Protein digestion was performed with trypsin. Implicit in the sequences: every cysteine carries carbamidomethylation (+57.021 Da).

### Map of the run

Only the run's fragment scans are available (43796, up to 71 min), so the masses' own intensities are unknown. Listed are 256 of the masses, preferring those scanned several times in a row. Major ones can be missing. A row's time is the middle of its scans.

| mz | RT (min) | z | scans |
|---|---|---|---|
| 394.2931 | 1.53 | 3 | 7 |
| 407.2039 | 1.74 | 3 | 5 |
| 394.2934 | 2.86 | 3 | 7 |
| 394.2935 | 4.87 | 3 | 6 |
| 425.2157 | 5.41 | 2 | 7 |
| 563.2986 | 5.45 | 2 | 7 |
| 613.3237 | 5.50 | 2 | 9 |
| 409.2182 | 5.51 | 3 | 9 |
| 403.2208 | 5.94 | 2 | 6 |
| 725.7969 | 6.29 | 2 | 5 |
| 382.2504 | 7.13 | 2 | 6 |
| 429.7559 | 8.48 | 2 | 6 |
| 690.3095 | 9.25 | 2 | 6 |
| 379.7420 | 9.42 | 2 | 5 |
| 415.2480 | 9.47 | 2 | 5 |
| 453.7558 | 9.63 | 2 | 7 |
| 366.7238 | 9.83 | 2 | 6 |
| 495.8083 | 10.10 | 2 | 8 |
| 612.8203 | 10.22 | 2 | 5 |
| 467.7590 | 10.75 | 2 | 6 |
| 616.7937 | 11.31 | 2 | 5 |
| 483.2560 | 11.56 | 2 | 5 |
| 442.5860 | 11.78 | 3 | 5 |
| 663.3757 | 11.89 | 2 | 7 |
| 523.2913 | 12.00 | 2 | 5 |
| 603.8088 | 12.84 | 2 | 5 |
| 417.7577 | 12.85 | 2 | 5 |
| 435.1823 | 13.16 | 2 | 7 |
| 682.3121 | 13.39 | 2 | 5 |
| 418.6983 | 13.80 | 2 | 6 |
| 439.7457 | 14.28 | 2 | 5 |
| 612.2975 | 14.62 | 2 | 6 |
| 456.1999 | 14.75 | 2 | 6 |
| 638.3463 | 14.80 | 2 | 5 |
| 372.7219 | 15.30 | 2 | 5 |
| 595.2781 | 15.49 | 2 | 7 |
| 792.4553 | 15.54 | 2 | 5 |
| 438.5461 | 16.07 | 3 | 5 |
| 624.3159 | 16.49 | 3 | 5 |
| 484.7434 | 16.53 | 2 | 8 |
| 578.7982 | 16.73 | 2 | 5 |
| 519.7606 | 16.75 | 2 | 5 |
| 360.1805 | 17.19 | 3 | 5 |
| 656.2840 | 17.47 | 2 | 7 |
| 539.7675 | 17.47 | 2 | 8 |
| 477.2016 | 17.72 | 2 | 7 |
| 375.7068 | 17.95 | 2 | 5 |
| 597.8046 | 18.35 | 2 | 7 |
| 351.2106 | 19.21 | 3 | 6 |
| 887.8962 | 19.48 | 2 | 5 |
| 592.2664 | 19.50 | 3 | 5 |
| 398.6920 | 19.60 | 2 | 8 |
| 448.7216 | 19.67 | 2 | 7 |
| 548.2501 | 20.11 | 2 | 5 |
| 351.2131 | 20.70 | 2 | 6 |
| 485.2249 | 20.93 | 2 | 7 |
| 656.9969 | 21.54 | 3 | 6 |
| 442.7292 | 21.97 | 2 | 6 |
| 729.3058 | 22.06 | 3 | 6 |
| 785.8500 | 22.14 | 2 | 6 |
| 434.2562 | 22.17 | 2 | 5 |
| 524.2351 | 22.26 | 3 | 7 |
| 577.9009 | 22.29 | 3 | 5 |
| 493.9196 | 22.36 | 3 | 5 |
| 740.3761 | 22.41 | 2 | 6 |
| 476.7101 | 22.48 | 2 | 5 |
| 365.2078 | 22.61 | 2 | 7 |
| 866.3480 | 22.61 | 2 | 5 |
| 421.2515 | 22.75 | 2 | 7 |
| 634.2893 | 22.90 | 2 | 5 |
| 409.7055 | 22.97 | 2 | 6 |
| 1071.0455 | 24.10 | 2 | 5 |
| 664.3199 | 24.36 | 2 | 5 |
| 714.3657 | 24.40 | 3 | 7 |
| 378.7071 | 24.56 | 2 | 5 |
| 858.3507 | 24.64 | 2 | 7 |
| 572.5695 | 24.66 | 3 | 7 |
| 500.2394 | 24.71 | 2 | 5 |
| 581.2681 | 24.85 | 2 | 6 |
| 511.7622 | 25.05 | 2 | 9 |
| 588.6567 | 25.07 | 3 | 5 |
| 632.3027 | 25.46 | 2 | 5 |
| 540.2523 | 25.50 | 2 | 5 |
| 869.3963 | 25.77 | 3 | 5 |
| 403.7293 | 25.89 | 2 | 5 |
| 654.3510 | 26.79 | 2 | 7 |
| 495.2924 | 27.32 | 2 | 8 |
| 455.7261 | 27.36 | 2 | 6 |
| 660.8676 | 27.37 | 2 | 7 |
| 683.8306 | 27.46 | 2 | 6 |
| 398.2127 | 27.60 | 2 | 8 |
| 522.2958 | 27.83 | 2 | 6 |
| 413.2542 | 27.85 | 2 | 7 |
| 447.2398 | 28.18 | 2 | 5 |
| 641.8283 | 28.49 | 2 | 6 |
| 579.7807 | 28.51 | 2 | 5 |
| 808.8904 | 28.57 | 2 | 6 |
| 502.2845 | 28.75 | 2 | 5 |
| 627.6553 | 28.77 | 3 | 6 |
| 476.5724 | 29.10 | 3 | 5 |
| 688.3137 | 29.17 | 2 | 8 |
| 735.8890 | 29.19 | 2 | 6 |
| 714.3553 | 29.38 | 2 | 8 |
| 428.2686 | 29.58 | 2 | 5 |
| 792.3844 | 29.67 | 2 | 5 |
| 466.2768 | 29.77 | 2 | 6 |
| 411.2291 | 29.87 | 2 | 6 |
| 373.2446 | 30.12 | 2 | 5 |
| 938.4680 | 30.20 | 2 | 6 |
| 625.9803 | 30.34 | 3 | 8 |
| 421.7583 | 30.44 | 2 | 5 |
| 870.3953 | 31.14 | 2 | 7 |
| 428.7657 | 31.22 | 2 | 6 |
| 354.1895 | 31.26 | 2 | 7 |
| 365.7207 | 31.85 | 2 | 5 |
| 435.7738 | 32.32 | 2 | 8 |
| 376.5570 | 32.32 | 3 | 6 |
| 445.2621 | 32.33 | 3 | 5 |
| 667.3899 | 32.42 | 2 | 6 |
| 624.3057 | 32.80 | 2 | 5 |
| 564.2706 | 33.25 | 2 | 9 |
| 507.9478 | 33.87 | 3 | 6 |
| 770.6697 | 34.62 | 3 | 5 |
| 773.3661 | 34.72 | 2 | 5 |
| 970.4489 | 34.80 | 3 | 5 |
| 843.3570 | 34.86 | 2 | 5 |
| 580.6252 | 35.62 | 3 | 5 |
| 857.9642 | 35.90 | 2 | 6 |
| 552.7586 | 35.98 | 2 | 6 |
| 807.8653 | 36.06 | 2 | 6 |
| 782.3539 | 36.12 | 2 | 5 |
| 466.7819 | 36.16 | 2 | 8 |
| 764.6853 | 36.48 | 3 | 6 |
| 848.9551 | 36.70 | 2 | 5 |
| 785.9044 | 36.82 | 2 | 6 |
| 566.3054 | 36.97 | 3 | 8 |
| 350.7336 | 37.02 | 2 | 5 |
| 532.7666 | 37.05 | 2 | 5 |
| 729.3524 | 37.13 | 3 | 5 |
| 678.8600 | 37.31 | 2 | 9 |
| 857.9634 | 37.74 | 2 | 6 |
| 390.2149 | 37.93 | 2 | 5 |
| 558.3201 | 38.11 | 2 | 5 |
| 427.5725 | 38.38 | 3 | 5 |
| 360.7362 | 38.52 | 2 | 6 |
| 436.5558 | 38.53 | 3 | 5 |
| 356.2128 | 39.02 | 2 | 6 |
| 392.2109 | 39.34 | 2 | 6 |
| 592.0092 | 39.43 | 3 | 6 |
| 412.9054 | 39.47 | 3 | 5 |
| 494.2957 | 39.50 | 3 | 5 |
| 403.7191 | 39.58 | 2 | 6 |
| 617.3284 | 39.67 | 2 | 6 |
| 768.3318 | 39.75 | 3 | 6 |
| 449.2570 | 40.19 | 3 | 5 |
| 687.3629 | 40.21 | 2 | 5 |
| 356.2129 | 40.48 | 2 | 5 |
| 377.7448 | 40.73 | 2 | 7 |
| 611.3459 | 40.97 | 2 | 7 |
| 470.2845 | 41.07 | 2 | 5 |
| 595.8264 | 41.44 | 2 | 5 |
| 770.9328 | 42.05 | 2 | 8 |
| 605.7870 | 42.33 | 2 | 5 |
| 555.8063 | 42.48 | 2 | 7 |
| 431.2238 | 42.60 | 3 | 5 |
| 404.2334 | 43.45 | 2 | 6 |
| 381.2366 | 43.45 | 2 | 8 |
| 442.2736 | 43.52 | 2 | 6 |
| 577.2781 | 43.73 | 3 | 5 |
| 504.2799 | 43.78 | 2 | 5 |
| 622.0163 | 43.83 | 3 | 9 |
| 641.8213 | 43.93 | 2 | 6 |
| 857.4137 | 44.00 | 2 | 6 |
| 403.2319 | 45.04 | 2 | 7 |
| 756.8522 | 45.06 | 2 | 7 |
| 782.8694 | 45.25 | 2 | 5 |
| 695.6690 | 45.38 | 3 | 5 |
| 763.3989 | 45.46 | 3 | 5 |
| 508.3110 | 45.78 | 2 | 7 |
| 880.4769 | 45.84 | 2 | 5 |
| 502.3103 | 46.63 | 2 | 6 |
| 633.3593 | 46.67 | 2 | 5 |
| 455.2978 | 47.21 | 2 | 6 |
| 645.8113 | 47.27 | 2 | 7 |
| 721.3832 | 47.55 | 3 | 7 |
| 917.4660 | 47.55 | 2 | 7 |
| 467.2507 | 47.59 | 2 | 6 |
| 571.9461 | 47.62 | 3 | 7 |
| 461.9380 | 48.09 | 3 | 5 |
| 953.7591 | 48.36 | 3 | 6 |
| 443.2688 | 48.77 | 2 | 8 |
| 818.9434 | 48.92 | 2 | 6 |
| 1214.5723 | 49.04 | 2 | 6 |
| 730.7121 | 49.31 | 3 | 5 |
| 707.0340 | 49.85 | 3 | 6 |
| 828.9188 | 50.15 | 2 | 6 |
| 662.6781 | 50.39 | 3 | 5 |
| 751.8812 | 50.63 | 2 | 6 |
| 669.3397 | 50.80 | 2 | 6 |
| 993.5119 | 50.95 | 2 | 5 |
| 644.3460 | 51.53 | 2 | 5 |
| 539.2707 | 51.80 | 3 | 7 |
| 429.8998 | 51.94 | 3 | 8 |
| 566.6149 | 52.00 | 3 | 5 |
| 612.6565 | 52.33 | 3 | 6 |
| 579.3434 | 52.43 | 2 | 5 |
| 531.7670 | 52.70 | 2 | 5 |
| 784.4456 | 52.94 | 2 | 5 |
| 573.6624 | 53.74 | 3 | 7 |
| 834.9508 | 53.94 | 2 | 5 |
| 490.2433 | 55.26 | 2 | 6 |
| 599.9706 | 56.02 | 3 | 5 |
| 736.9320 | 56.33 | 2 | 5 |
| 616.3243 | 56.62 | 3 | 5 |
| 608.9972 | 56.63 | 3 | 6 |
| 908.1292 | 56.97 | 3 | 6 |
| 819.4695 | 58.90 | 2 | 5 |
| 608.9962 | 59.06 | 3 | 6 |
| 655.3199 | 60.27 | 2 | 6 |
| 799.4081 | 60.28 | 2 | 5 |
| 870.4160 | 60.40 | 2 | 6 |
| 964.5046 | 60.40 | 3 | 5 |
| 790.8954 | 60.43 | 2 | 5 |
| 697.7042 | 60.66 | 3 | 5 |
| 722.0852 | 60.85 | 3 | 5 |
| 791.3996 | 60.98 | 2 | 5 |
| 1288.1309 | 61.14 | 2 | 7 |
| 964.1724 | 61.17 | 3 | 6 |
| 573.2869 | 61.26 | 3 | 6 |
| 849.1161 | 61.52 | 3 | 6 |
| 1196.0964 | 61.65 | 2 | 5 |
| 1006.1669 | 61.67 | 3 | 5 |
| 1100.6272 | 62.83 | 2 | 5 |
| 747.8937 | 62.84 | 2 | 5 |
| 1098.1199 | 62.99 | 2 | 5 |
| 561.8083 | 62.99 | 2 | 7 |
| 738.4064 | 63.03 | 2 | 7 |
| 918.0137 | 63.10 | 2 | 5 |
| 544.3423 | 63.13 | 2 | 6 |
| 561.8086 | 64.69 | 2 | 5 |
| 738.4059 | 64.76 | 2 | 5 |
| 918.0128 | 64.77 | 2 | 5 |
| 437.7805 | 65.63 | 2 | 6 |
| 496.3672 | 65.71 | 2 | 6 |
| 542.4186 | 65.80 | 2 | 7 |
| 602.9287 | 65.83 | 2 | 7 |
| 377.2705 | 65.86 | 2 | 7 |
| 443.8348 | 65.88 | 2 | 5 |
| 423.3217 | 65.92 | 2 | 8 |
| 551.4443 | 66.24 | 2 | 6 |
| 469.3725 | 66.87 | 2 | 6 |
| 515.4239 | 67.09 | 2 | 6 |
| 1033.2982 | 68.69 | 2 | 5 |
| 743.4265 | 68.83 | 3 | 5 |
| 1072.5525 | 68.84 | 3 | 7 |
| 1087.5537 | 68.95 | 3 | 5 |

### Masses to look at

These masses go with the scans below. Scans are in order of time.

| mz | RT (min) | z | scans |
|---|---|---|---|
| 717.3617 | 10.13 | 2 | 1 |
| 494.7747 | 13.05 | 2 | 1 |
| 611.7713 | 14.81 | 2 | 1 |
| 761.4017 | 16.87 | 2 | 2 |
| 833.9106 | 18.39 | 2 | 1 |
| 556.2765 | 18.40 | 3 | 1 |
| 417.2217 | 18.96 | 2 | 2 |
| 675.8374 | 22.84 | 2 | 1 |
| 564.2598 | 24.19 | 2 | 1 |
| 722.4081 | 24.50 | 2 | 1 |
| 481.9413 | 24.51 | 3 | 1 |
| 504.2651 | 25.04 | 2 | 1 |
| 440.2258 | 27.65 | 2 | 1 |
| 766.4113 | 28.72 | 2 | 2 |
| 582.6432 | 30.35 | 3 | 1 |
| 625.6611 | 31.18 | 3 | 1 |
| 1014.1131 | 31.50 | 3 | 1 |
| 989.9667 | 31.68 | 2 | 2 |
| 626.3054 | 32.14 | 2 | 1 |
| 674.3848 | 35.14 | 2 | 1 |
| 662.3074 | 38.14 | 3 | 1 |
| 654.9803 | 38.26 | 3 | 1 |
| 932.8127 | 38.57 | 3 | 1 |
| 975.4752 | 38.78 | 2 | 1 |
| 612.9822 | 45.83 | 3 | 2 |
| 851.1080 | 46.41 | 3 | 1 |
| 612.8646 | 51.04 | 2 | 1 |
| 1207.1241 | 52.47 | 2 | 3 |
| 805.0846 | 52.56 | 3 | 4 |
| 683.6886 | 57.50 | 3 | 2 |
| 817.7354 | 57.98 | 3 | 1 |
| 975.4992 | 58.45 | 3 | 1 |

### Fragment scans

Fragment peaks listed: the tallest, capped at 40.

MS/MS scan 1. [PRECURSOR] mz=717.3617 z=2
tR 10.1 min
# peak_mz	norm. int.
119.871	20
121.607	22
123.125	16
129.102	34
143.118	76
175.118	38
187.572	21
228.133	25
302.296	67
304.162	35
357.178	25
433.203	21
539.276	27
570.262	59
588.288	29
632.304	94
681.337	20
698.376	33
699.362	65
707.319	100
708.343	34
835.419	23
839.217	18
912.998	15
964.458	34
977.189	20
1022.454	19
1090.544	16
Fragment assignments: a2 (143.118), y1 (175.118), b3 (228.133), y2 (304.162), b4 (357.178), y3 (433.203), y8^2 (539.276), y4 (570.262), y10^2 (632.304), y5 (707.319), precursor-H2O^2 (708.343), y6 (835.419), y7 (964.458)
ID: AVGEIEKHHEER
ID confidence: 0.99

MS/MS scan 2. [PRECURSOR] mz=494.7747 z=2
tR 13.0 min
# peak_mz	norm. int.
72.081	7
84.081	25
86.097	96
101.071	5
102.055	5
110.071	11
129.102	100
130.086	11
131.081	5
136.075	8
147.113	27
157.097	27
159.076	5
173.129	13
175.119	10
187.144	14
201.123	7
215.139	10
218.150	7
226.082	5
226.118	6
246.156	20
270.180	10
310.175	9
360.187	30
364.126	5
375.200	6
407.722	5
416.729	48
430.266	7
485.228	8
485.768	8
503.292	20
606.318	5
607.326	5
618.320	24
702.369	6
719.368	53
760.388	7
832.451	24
Fragment assignments: V immonium (72.081), K-NH3 immonium (84.081), L/I immonium (86.097), E immonium (102.055), a2 (129.102), b2 (157.097), y1 (175.119), internal IT-CO (187.144), internal IT (215.139), y2 (246.156), b3 (270.180), y6^2 (360.187), y3 (375.200), b8^2 (407.722), y7^2 (416.729), precursor-H2O^2 (485.768), y4 (503.292), y5 (618.320), y6 (719.368), y7 (832.451)
ID: GVITDKEAR
ID confidence: 0.99

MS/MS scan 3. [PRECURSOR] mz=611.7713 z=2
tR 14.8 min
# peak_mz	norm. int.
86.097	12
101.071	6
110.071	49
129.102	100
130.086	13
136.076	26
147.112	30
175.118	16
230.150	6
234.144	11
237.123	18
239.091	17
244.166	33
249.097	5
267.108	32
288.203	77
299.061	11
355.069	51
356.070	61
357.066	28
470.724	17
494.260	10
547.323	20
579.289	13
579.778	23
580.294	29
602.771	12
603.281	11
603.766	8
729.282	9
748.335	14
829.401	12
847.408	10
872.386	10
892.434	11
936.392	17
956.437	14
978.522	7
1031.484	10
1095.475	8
Fragment assignments: H immonium (110.071), y1-H2O (129.102), y1-NH3 (130.086), Y immonium (136.076), y1 (147.112), y2 (234.144), b2-H2O (249.097), b2 (267.108), y4 (494.260), precursor-CH4SO^2 (579.778), precursor-H2O^2 (602.771), b6 (729.282), y8-CH4SO (892.434), y8 (956.437)
ID: HETVDM[Oxidation]PYSK
ID confidence: 0.90

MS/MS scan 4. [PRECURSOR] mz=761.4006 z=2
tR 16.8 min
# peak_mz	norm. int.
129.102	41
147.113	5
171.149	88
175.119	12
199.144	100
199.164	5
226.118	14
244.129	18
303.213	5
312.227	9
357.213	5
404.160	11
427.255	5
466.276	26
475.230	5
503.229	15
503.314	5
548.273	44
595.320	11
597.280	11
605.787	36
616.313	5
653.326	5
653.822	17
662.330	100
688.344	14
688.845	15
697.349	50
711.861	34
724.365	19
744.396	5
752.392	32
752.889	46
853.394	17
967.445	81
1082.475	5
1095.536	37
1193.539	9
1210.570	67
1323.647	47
Fragment assignments: y1-H2O (129.102), y1 (147.113), a2 (171.149), b2 (199.144), internal DK (244.129), y2 (303.213), b3 (312.227), internal IDK (357.213), b4 (427.255), y3 (466.276), y8^2 (548.273), y4 (595.320), y9-NH3^2 (597.280), y9^2 (605.787), y10-H2O^2 (653.326), y10-NH3^2 (653.822), y10^2 (662.330), b11^2 (688.344), b11^2 M+1 (688.845), y11^2 (711.861), y5 (724.365), precursor-H2O^2 (752.392), precursor-NH3^2 (752.889), y6 (853.394), y7 (967.445), y8 (1095.536), y9-NH3 (1193.539), y9 (1210.570), y10 (1323.647)
ID: VVIDKNEEEYRK
ID confidence: 0.99

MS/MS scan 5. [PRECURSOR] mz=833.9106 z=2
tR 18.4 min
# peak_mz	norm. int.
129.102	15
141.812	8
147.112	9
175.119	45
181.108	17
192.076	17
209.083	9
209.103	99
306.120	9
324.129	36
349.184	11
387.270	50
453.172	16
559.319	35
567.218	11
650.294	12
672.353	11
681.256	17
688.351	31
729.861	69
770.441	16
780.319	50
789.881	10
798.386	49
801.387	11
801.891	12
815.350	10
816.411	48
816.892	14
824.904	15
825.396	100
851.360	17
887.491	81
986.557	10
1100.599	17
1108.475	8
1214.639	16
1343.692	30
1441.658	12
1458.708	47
Fragment assignments: y1 (175.119), a2 (181.108), b2 (209.103), b3-H2O (306.120), b3 (324.129), y3 (387.270), b4 (453.172), y5 (559.319), b5 (567.218), y12^2 (672.353), b6 (681.256), y6 (688.351), y13^2 (729.861), b7 (780.319), y14-NH3^2 (789.881), y14^2 (798.386), precursor-H2O^2 (824.904), precursor-NH3^2 (825.396), b8 (851.360), y8 (887.491), y9 (986.557), y10 (1100.599), y11 (1214.639), y12 (1343.692), y13 (1458.708)
ID: AHDENNVAKEGDIVR
ID confidence: 0.99

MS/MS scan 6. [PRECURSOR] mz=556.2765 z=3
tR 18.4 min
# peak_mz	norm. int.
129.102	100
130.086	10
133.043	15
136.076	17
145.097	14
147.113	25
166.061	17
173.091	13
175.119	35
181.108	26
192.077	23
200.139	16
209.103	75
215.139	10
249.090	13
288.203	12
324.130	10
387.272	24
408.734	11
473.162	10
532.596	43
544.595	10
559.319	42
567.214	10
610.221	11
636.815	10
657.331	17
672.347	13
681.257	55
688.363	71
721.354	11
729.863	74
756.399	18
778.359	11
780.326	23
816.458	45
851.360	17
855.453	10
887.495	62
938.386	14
Same neutral mass as scan 5, in a different charge state and at about the same time. Recurring here: scan 5's b8, y1, y3, y5, y6, y8, y12^2 and y13^2.
Fragment assignments: y1 (175.119), a2 (181.108), internal AK (200.139), b2 (209.103), b3 (324.130), y3 (387.272), y7^2 (408.734), internal DENN (473.162), y14^3 (532.596), y5 (559.319), b5 (567.214), y12^2 (672.347), b6 (681.257), y6 (688.363), y13-NH3^2 (721.354), y13^2 (729.863), b7 (780.326), y7 (816.458), b8 (851.360), y8 (887.495)
ID: AHDENNVAKEGDIVR
ID confidence: 0.99

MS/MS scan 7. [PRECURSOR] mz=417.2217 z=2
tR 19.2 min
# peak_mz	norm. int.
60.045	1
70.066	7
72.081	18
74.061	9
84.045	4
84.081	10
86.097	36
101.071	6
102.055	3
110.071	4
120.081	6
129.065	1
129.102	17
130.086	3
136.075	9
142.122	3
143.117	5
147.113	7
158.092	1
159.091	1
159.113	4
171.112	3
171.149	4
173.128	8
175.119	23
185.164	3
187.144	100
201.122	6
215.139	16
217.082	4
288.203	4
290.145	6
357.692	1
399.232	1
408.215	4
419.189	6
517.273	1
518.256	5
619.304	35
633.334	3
Fragment assignments: V immonium (72.081), a1 (74.061), E-H2O immonium (84.045), L/I immonium (86.097), E immonium (102.055), y1-NH3 (158.092), internal TV-CO (173.128), y1 (175.119), a2 (187.144), internal TV (201.122), b2 (215.139), y2 (290.145), y6-H2O^2 (357.692), precursor-H2O^2 (408.215), y3 (419.189), y4 (518.256), y5 (619.304)
ID: TITVEDR
ID confidence: 0.85

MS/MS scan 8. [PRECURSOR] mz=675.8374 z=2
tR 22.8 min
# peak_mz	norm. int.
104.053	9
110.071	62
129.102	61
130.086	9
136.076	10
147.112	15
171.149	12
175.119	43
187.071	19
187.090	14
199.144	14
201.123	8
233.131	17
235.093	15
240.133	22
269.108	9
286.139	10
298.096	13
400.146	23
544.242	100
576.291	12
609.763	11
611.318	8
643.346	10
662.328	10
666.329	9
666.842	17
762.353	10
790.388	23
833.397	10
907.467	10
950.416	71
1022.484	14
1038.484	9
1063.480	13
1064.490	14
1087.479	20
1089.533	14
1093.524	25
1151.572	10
Fragment assignments: Y immonium (136.076), y1 (175.119), b2-H2O (240.133), y10^2 (611.318), precursor-H2O^2 (666.842), y7 (907.467), y8 (1022.484), y9 (1093.524)
ID: EKADENLNVYR
ID confidence: 0.99
Probably co-isolated: MMHCQNMLER (2+, m/z 675.28): b3 (400.146), y5 (662.328), y6 (790.388), y7 (950.416), y8 (1087.479)

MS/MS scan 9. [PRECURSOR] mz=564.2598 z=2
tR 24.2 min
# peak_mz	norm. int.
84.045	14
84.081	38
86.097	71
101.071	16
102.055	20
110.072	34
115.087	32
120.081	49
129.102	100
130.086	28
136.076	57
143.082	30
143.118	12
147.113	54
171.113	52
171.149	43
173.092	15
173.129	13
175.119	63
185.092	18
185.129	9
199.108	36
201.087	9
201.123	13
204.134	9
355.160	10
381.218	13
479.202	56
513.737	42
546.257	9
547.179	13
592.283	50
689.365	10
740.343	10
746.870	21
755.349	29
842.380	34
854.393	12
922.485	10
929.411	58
Fragment assignments: L/I immonium (86.097), Y immonium (136.076), a2 (171.113), y1 (175.119), internal PS (185.092), b2 (199.108), b4-H2O (355.160), y4 (479.202), y9^2 (513.737), y5 (592.283), y6 (755.349), y7 (842.380), y8 (929.411)
ID: TPSSYLGSCR
ID confidence: 0.99

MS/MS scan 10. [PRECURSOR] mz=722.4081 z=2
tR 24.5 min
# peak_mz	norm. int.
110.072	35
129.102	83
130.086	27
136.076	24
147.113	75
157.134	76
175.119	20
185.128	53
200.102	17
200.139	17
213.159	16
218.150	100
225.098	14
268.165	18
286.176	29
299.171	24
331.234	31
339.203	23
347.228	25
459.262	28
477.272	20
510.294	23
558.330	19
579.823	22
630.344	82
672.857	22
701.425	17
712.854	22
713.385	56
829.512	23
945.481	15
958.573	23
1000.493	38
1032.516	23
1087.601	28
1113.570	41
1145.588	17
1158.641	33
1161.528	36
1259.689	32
Fragment assignments: y1-H2O (129.102), y1-NH3 (130.086), y1 (147.113), a2 (157.134), b2 (185.128), y2-H2O (200.139), y2 (218.150), b3-H2O (268.165), b3 (286.176), y3 (331.234), b4-H2O (339.203), y10^2 (579.823), y11^2 (630.344), y6 (701.425), y7 (829.512), b9 (1000.493), y9 (1087.601), b10 (1113.570), y10 (1158.641), y11 (1259.689)
ID: ALTAEEKQEIIAK
ID confidence: 0.99

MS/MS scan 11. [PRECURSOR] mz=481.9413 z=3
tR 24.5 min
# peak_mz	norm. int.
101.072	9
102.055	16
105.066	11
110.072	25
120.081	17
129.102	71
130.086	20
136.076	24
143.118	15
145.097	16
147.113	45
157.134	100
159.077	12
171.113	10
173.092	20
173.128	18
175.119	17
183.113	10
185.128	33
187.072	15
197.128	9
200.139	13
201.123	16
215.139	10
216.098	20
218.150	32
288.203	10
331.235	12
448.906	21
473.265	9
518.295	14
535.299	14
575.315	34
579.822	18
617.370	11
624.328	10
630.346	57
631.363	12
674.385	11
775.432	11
Same neutral mass as scan 10, in a different charge state and at about the same time. Recurring here: scan 10's b2, y1, y2, y3, y10^2 and y11^2.
Fragment assignments: Q immonium (101.072), E immonium (102.055), y1-H2O (129.102), y1-NH3 (130.086), internal TA-CO (145.097), y1 (147.113), a2 (157.134), internal TA (173.092), b2 (185.128), internal LT-H2O (197.128), y2-H2O (200.139), y2-NH3 (201.123), internal LT (215.139), y2 (218.150), y3 (331.235), y9-H2O^2 (535.299), y10^2 (579.822), y11^2 (630.346)
ID: ALTAEEKQEIIAK
ID confidence: 0.90

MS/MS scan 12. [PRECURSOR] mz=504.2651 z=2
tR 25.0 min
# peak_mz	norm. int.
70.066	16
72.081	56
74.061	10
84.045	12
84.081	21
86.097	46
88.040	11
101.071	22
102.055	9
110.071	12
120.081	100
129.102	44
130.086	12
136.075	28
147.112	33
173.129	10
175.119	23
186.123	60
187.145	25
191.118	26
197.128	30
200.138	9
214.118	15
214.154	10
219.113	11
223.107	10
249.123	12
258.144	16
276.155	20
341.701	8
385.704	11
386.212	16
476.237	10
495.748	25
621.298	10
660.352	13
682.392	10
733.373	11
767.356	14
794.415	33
Fragment assignments: E-H2O immonium (84.045), K-NH3 immonium (84.081), L/I immonium (86.097), Q immonium (101.071), E immonium (102.055), F immonium (120.081), y1-H2O (129.102), y1-NH3 (130.086), y1 (147.112), a2 (191.118), b2 (219.113), y2-H2O (258.144), y2 (276.155), y7-H2O^2 (385.704), y4 (476.237), y6 (660.352)
ID: FAQALAEEK with an M+1 precursor
ID confidence: 0.99

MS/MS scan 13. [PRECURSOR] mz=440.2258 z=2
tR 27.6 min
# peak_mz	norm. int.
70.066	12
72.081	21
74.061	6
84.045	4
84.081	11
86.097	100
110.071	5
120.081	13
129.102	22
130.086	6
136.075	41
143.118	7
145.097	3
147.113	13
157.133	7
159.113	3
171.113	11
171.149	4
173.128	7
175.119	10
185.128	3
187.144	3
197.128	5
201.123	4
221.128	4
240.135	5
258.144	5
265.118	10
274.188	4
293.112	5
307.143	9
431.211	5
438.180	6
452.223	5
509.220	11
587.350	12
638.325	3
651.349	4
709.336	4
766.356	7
Fragment assignments: K-NH3 immonium (84.081), L/I immonium (86.097), y1-H2O (129.102), y1-NH3 (130.086), a2 (143.118), y1 (147.113), internal LA-CO (157.133), b2 (171.113), internal SL-CO (173.128), internal LA (185.128), internal SL (201.123), b3-H2O (240.135), b3 (258.144), y2 (307.143), y3 (438.180), y4 (509.220), y6 (709.336), y7 (766.356)
ID: LGSLAMCK
ID confidence: 0.99

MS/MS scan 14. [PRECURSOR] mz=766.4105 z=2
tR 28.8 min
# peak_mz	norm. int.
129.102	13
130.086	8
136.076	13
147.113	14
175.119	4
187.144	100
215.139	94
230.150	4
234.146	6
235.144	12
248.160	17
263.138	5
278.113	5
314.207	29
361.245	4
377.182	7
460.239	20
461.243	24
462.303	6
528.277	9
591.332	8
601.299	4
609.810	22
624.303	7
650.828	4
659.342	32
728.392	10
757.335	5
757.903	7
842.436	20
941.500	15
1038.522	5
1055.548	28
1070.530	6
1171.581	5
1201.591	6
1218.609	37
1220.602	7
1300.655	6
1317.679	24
Fragment assignments: y1-H2O (129.102), y1-NH3 (130.086), Y immonium (136.076), y1 (147.113), a2 (187.144), b2 (215.139), y2-H2O (230.150), internal VY-CO (235.144), y2 (248.160), internal VY (263.138), internal YN (278.113), b3 (314.207), y3 (361.245), internal VYN (377.182), y9^2 (528.277), y5 (591.332), y10-NH3^2 (601.299), y10^2 (609.810), y11-NH3^2 (650.828), y11^2 (659.342), y6 (728.392), precursor-NH3^2 (757.903), y7 (842.436), y9-NH3 (1038.522), y9 (1055.548), b9 (1070.530), b10 (1171.581), y10-NH3 (1201.591), y10 (1218.609), y11-NH3 (1300.655), y11 (1317.679)
ID: TIVYNVNHETLTK
ID confidence: 0.99

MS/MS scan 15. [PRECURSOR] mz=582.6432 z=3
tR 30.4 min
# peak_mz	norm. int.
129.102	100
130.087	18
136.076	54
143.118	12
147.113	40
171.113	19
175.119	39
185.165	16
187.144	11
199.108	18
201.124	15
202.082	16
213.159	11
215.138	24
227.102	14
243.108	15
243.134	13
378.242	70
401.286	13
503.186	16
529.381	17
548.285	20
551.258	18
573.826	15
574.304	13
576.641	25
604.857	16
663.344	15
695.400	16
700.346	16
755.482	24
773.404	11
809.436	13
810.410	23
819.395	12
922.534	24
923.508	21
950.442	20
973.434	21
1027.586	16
Fragment assignments: Y immonium (136.076), y1 (175.119), y6^2 (378.242), y3 (401.286), b5-H2O (503.186), y4 (529.381), precursor-H2O^3 (576.641), y10-NH3^2 (604.857), y6 (755.482), b9-H2O (973.434)
ID: EGGNYQVKDPEKLLR
ID confidence: 0.90

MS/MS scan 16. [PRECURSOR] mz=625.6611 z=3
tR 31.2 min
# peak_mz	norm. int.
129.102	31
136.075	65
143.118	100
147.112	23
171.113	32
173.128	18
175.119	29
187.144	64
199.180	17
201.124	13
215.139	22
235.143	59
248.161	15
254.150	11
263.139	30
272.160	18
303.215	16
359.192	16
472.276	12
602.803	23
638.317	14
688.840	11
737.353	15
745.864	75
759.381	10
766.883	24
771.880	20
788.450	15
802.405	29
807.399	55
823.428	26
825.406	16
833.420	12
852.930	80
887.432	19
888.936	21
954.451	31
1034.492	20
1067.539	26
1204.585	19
Fragment assignments: Y immonium (136.075), a2 (143.118), b2 (171.113), y1 (175.119), internal IT-CO (187.144), internal IT (215.139), b3-H2O (254.150), b3 (272.160), y2 (303.215), internal TEK (359.192), y9^2 (602.803), y10^2 (638.317), y11^2 (688.840), y12-NH3^2 (737.353), y12^2 (745.864), y13^2 (802.405), y6-H2O (807.399), y6 (825.406), y14^2 (852.930), y8 (1067.539), y9 (1204.585)
ID: GITINTAHVE[Methyl]YETEKR
ID confidence: 0.45

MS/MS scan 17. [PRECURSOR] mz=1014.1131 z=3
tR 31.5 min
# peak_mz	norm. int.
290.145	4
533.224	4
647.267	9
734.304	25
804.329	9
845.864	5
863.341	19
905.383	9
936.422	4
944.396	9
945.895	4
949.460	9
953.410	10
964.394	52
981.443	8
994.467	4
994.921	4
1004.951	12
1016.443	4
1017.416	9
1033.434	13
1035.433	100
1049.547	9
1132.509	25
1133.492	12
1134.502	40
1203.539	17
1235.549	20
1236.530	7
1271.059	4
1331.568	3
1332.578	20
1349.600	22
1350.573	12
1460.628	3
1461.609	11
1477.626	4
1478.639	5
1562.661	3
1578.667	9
Fragment assignments: y2 (290.145), y4 (533.224), y5 (647.267), y6 (734.304), b7 (804.329), b15^2 (845.864), y7 (863.341), b8 (905.383), b17-H2O^2 (944.396), y17-NH3^2 (945.895), b17^2 (953.410), y8 (964.394), y18-H2O^2 (994.921), y9-H2O (1017.416), b9 (1033.434), y9 (1035.433), b10 (1132.509), y10 (1134.502), b11 (1203.539), y11 (1235.549), y12-H2O (1331.568), b12 (1332.578), y12 (1349.600), y13-NH3 (1460.628), b13 (1461.609), y13 (1477.626), y13 M+1 (1478.639), b14 (1562.661), y14 (1578.667)
ID: SDNETKETQVAEETQNTVATESNNEDR with an M+1 precursor
ID confidence: 0.99

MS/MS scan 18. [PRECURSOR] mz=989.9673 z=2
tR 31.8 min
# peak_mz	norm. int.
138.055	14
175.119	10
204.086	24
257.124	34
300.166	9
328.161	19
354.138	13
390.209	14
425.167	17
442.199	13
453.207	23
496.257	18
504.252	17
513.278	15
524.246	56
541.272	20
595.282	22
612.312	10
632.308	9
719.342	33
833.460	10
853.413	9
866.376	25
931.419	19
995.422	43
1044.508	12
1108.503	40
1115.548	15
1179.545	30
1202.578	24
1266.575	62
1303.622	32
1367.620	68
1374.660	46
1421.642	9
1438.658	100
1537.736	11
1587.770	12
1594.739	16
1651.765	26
Fragment assignments: y1 (175.119), b3 (257.124), a4 (300.166), b4 (328.161), y3 (390.209), b6 (442.199), y4 (504.252), a7 (513.278), b7-NH3 (524.246), b7 (541.272), b8-NH3 (595.282), b8 (612.312), y5 (632.308), y6 (719.342), b11-H2O (853.413), y7 (866.376), y8-CH4SO (931.419), y8 (995.422), y9-CH4SO (1044.508), y9 (1108.503), y10-CH4SO (1115.548), y10 (1179.545), y11-CH4SO (1202.578), y11 (1266.575), y12-CH4SO (1303.622), y12 (1367.620), y13-CH4SO (1374.660), y13-NH3 (1421.642), y13 (1438.658), y14 (1537.736), y16-CH4SO (1587.770), y15 (1594.739), y16 (1651.765)
ID: AANAGGVATSALEM[Oxidation]SQNSQR
ID confidence: 0.99

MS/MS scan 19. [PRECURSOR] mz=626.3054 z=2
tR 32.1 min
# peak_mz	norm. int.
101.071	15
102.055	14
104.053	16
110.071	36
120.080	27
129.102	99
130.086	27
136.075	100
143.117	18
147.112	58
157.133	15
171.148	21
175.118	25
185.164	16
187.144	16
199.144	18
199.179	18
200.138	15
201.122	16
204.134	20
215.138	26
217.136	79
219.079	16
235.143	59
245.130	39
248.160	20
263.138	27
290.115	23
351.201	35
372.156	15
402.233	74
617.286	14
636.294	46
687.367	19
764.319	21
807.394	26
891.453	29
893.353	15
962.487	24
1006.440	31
Fragment assignments: M immonium (104.053), F immonium (120.080), y1-H2O (129.102), y1-NH3 (130.086), y1 (147.112), y2 (248.160), b3 (290.115), y4 (402.233), y7 (687.367), y9 (891.453), y10 (962.487)
ID: AAM[Oxidation]AGFADVPGTK
ID confidence: 0.99

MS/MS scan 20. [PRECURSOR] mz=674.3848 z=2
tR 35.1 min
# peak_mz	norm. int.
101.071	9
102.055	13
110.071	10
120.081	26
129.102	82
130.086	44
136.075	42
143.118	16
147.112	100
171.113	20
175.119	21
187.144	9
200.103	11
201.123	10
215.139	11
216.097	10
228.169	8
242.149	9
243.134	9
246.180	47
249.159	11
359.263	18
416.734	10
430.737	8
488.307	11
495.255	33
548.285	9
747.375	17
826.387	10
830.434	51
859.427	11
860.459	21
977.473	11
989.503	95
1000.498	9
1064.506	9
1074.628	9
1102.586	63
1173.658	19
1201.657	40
Fragment assignments: Q immonium (101.071), E immonium (102.055), y1-H2O (129.102), y1-NH3 (130.086), Y immonium (136.075), y1 (147.112), internal QA (200.103), internal IE-CO (215.139), y2-H2O (228.169), internal IE (243.134), y2 (246.180), a2 (249.159), y3 (359.263), b7^2 (430.737), y4 (488.307), b8^2 (495.255), b4 (548.285), b6 (747.375), b7 (860.459), b8 (989.503), b9 (1102.586), a10 (1173.658), b10 (1201.657)
ID: YLRDQAIELVK
ID confidence: 0.99

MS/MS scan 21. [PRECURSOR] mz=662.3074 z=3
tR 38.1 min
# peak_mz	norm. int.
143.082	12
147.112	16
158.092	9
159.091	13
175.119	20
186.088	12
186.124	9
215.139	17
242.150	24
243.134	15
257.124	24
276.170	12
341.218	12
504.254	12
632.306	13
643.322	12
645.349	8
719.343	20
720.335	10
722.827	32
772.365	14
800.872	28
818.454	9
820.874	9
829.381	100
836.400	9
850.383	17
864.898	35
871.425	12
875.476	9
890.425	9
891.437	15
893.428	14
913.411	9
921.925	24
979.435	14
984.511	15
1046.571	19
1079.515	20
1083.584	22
Compared with scan 18, this peptide measures about 5.98 Da heavier. Recurring here: that scan's b3, y1, y4, y5 and y6.
Fragment assignments: b2 (143.082), y1-NH3 (158.092), y1 (175.119), internal AN (186.088), b3 (257.124), y4 (504.254), y5 (632.306), y6 (719.343), y13^2 (722.827), y14^2 (772.365), y15^2 (800.872), y16-NH3^2 (820.874), y16^2 (829.381), y7 (850.383), y17^2 (864.898), b11 (871.425), y18-NH3^2 (913.411), y18^2 (921.925), b12 (984.511)
ID: AANAGGVATSALEMSQNSQR with a sodium ion in place of a proton (+21.982 Da); the site is not settled
ID confidence: 0.90

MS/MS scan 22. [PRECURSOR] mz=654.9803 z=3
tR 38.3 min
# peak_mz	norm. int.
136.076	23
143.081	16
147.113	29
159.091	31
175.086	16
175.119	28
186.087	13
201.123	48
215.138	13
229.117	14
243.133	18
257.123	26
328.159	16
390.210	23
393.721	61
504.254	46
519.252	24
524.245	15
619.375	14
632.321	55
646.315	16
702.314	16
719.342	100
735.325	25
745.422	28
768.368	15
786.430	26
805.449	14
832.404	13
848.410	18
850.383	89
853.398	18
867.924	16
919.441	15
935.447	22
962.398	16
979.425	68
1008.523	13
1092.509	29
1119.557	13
Relative to scan 18, the neutral mass is about 16.00 Da lighter. Recurring here: that scan's b3, b4, y1, y3, y4 and y6. Shifted by that mass: scan 18's y7 to 850.383, y8 to 979.425, y9 to 1092.509.
Fragment assignments: b2 (143.081), y1 (175.119), internal AN (186.087), internal LE-CO (215.138), internal LE (243.133), b3 (257.123), b4 (328.159), y3 (390.210), y4 (504.254), b7-NH3 (524.245), y6-NH3 (702.314), y6 (719.342), y7 (850.383), y8-NH3 (962.398), y8 (979.425), y9 (1092.509)
ID: AANAGGVATSALEMSQNSQR
ID confidence: 0.99

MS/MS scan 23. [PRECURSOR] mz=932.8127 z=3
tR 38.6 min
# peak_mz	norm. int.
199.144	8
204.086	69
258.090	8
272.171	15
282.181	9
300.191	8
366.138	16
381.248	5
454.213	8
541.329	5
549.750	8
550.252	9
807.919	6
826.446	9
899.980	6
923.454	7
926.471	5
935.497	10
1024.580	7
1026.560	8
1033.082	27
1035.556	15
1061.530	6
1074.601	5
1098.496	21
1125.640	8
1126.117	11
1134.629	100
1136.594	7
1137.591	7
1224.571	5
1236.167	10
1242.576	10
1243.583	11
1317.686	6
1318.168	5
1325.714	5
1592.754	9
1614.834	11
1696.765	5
Fragment assignments: b2 (199.144), HexNAc (204.086), b3-H2O (282.181), b3 (300.191), HexHexNAc (366.138), b4-H2O (381.248), b6 (541.329), y7 (826.446), y9 (1026.560), Y0^2 (1033.082), Y1^2 (1134.629), Y2^2 (1236.167)
ID: VVTVAALGTN[Glycan:HexNAc2Hex2]ISIHKDEIGK with an M+1 precursor
ID confidence: 0.90

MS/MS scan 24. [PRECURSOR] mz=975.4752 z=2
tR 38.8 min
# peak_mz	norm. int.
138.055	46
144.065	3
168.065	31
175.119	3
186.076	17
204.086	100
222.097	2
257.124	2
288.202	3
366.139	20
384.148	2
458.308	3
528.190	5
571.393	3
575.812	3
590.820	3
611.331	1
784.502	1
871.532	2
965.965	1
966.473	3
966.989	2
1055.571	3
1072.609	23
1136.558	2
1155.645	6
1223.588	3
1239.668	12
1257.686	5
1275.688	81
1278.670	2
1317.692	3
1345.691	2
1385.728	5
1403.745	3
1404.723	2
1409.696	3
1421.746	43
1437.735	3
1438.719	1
Fragment assignments: HexNAc fragment (138.055), HexNAc fragment (144.065), HexNAc-2H2O (168.065), y1 (175.119), HexNAc-H2O (186.076), HexNAc (204.086), y2 (288.202), HexHexNAc (366.139), y4 (458.308), Hex2HexNAc (528.190), y5 (571.393), y7 (784.502), y8 (871.532), Y0 (1072.609), Y1 (1275.688), Y1+Fuc (1421.746)
ID: N[Glycan:HexNAc2Hex2Fuc1]SSNVLGIIR with an M+1 precursor
ID confidence: 0.90

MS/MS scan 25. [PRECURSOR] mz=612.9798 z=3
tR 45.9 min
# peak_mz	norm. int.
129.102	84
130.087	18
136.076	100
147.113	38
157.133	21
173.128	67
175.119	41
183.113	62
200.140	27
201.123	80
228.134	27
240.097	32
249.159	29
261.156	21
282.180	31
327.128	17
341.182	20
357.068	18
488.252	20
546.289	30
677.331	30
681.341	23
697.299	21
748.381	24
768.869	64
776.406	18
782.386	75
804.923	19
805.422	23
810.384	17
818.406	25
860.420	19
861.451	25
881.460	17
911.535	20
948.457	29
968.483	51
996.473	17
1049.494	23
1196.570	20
Fragment assignments: no assignments
ID: unassigned

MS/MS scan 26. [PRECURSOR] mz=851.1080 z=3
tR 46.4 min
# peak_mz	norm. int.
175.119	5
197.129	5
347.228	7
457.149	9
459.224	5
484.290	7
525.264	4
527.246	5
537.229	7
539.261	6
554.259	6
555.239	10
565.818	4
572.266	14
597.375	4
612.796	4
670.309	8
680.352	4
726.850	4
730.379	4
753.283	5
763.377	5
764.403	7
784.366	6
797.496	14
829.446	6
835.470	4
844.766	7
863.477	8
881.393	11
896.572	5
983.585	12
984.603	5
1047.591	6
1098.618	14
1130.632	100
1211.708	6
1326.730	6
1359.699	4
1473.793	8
Fragment assignments: internal PV (197.129), y3 (347.228), b4 (457.149), internal PVFD (459.224), y4 (484.290), b10^2 (539.261), y5 (597.375), b11^2 (612.796), b12^2 (670.309), b13^2 (726.850), b14^2 (784.366), y7 (797.496), precursor-CH4SO^3 (829.446), y15^2 (835.470), precursor-H2O^3 (844.766), b8 (881.393), y8 (896.572), y9 (983.585), y19^2 (1047.591), y10 (1098.618), y11 (1211.708), y12 (1326.730), y13 (1473.793)
ID: M[Oxidation]GDHPQAKPVFDLDSVSLLHTVK with an M+1 precursor
ID confidence: 0.95

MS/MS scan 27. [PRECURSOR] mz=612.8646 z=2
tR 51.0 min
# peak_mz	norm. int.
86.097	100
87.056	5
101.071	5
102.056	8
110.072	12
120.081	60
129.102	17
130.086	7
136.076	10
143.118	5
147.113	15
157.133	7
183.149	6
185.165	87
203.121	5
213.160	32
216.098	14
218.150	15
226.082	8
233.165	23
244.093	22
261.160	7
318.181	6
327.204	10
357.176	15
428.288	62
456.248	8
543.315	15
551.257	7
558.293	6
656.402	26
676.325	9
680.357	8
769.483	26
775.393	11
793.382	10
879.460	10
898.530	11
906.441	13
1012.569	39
Fragment assignments: L/I immonium (86.097), N immonium (87.056), E immonium (102.056), y1-H2O (129.102), y1-NH3 (130.086), y1 (147.113), a2 (185.165), b2 (213.160), internal NE-CO (216.098), y2 (218.150), internal NE-H2O (226.082), internal NE (244.093), b3 (327.204), internal NEL (357.176), y4 (428.288), b4 (456.248), y5 (543.315), y6 (656.402), y7 (769.483), y8 (898.530), y9 (1012.569)
ID: LVNELLDPIAK
ID confidence: 0.99

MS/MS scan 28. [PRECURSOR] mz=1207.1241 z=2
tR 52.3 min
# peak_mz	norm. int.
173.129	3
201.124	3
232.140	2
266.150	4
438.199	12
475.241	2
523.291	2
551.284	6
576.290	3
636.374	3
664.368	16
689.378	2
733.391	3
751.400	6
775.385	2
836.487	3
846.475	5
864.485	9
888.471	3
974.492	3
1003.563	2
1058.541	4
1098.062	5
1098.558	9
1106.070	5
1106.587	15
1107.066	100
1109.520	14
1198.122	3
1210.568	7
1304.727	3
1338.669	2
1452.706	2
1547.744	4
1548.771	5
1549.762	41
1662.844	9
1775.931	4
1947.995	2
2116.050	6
Fragment assignments: a2 (173.129), b2 (201.124), y2 (232.140), internal PPA (266.150), internal PPAGD (438.199), y4 (475.241), b6 (523.291), internal PPAGDI (551.284), y5 (576.290), y6 (689.378), b8-H2O (733.391), b8 (751.400), y13^2 (775.385), a9 (836.487), b9-H2O (846.475), b9 (864.485), y15^2 (888.471), y17^2 (974.492), y19^2 (1058.541), y20-H2O^2 (1098.062), y20-NH3^2 (1098.558), y20^2 (1107.066), y9 (1109.520), precursor-H2O^2 (1198.122), y10 (1210.568), b13 (1304.727), y11 (1338.669), y12 (1452.706), y13 (1549.762), y14 (1662.844), y15 (1775.931), y17 (1947.995), y19 (2116.050)
ID: SLPPAGDILPNKTPCYITGWGR
ID confidence: 0.99

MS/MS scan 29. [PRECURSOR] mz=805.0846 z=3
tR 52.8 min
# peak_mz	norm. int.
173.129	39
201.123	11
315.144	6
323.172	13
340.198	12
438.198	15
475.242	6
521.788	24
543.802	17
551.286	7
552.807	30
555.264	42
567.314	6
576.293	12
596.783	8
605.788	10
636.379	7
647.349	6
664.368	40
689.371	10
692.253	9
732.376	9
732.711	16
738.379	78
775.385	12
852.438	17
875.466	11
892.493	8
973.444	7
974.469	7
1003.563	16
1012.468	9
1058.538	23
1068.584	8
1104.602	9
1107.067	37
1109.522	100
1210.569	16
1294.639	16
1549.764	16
The same neutral mass as scan 28, in a different charge state. The peaks in common include that scan's y5, y6, y9, y10, y13, y13^2, y19^2 and y20^2.
Fragment assignments: a2 (173.129), b2 (201.123), internal PPAG (323.172), internal PNK (340.198), internal PPAGD (438.198), y4 (475.242), internal PPAGDI (551.286), y9^2 (555.264), internal PAGDIL (567.314), y5 (576.293), y10-H2O^2 (596.783), y10^2 (605.788), y6 (689.371), y20^3 (738.379), y13^2 (775.385), y7 (852.438), y8 (1012.468), y19^2 (1058.538), y20^2 (1107.067), y9 (1109.522), y10 (1210.569), y13 (1549.764)
ID: SLPPAGDILPNKTPCYITGWGR
ID confidence: 0.90

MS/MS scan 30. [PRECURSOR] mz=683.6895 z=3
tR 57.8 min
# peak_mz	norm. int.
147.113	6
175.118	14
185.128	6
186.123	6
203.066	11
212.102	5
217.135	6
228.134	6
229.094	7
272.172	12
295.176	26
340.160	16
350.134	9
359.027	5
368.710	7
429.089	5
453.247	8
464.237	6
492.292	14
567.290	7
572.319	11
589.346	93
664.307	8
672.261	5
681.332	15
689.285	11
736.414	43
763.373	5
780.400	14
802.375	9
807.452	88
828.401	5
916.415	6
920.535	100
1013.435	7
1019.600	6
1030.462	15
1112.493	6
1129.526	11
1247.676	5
Fragment assignments: y1 (175.118), internal LA (185.128), b2 (203.066), internal PN (212.102), internal IN (228.134), internal NN (229.094), y5^2 (295.176), internal PNQ (340.160), b3 (350.134), y6^2 (368.710), internal PNQI (453.247), y4 (492.292), internal PNQIN (567.290), y5-NH3 (572.319), y5 (589.346), b6-NH3 (672.261), internal PNQINN (681.332), b6 (689.285), y6 (736.414), b7 (802.375), y7 (807.452), b8 (916.415), y8 (920.535), b9-NH3 (1013.435), y9 (1019.600), b9 (1030.462), b10-NH3 (1112.493), b10 (1129.526)
ID: SDFPNQINNVLAFPGIFR
ID confidence: 0.99

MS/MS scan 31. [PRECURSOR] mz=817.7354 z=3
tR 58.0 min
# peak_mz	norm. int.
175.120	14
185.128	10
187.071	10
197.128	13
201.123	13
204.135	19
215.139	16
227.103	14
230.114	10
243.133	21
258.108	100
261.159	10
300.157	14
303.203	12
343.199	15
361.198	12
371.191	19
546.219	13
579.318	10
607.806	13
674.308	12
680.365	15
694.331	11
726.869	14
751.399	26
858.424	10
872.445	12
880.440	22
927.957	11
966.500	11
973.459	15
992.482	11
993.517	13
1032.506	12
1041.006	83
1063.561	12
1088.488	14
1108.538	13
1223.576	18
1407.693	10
Fragment assignments: internal AL (185.128), internal GE (187.071), y2 (204.135), internal EL-CO (215.139), internal PE (227.103), a3 (230.114), internal EL (243.133), b3 (258.108), internal GEL (300.157), y3 (303.203), a4 (343.199), b4 (371.191), internal PEGFD (546.219), y5 (579.318), y6 (680.365), y7 (751.399), y8 (880.440), y17^2 (927.957), y18^2 (992.482), y9 (993.517), y19-NH3^2 (1032.506), y19^2 (1041.006), y10 (1108.538), y11 (1223.576), y13 (1407.693)
ID: AGELPEGFDKALDDLEATFEVGK
ID confidence: 0.99

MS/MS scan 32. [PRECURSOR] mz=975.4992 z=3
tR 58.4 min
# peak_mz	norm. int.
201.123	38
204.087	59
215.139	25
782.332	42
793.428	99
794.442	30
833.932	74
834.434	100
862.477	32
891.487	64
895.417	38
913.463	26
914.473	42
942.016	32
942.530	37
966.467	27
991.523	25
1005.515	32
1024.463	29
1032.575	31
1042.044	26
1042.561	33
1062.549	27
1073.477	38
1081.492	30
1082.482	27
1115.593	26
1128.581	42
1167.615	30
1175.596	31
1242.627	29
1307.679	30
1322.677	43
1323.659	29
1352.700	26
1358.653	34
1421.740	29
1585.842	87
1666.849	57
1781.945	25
Fragment assignments: b11-H2O (1128.581), b12-H2O (1242.627), y12 (1322.677), y13 (1421.740)
ID: VFGASINTWAVNELVAAYDAVKDDQVK with an M+1 precursor
ID confidence: 0.35
Also possible: VFGASINTWAVN[Deamidated]ELVAAYDAVKDDQVK (confidence 0.10); VFGASIN[Deamidated]TWAVNELVAAYDAVKDDQVK (confidence 0.10)
A deamidated peptide is hard to tell from a heavier isotope of the unmodified one.

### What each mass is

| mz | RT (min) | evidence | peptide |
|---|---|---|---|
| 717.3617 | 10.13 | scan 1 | AVGEIEKHHEER |
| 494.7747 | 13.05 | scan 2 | GVITDKEAR |
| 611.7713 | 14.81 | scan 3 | HETVDM[Oxidation]PYSK |
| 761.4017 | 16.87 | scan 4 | VVIDKNEEEYRK |
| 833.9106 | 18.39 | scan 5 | AHDENNVAKEGDIVR |
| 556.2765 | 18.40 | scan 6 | AHDENNVAKEGDIVR |
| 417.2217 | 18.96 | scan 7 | TITVEDR |
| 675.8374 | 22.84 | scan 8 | EKADENLNVYR |
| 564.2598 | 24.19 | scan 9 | TPSSYLGSCR |
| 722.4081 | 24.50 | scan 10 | ALTAEEKQEIIAK |
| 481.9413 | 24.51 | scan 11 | ALTAEEKQEIIAK |
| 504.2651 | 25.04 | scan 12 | FAQALAEEK with an M+1 precursor |
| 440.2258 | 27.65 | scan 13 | LGSLAMCK |
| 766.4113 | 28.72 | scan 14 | TIVYNVNHETLTK |
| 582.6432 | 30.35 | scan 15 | EGGNYQVKDPEKLLR |
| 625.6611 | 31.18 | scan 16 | GITINTAHVE[Methyl]YETEKR (only a guess) |
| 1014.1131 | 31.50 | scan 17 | SDNETKETQVAEETQNTVATESNNEDR with an M+1 precursor |
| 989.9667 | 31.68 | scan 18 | AANAGGVATSALEM[Oxidation]SQNSQR |
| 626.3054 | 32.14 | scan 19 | AAM[Oxidation]AGFADVPGTK |
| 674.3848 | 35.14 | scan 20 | YLRDQAIELVK |
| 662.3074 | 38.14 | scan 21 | AANAGGVATSALEMSQNSQR with a sodium ion in place of a proton (+21.982 Da); the site is not settled |
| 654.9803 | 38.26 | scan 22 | AANAGGVATSALEMSQNSQR |
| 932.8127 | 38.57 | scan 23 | VVTVAALGTN[Glycan:HexNAc2Hex2]ISIHKDEIGK with an M+1 precursor |
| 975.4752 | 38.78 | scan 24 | N[Glycan:HexNAc2Hex2Fuc1]SSNVLGIIR with an M+1 precursor |
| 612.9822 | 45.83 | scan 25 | not assigned |
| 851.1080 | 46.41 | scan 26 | M[Oxidation]GDHPQAKPVFDLDSVSLLHTVK with an M+1 precursor |
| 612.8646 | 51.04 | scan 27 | LVNELLDPIAK |
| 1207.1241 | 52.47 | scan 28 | SLPPAGDILPNKTPCYITGWGR |
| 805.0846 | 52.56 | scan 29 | SLPPAGDILPNKTPCYITGWGR |
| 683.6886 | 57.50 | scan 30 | SDFPNQINNVLAFPGIFR |
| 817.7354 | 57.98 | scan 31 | AGELPEGFDKALDDLEATFEVGK |
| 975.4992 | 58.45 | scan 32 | VFGASINTWAVNELVAAYDAVKDDQVK with an M+1 precursor (only a guess) |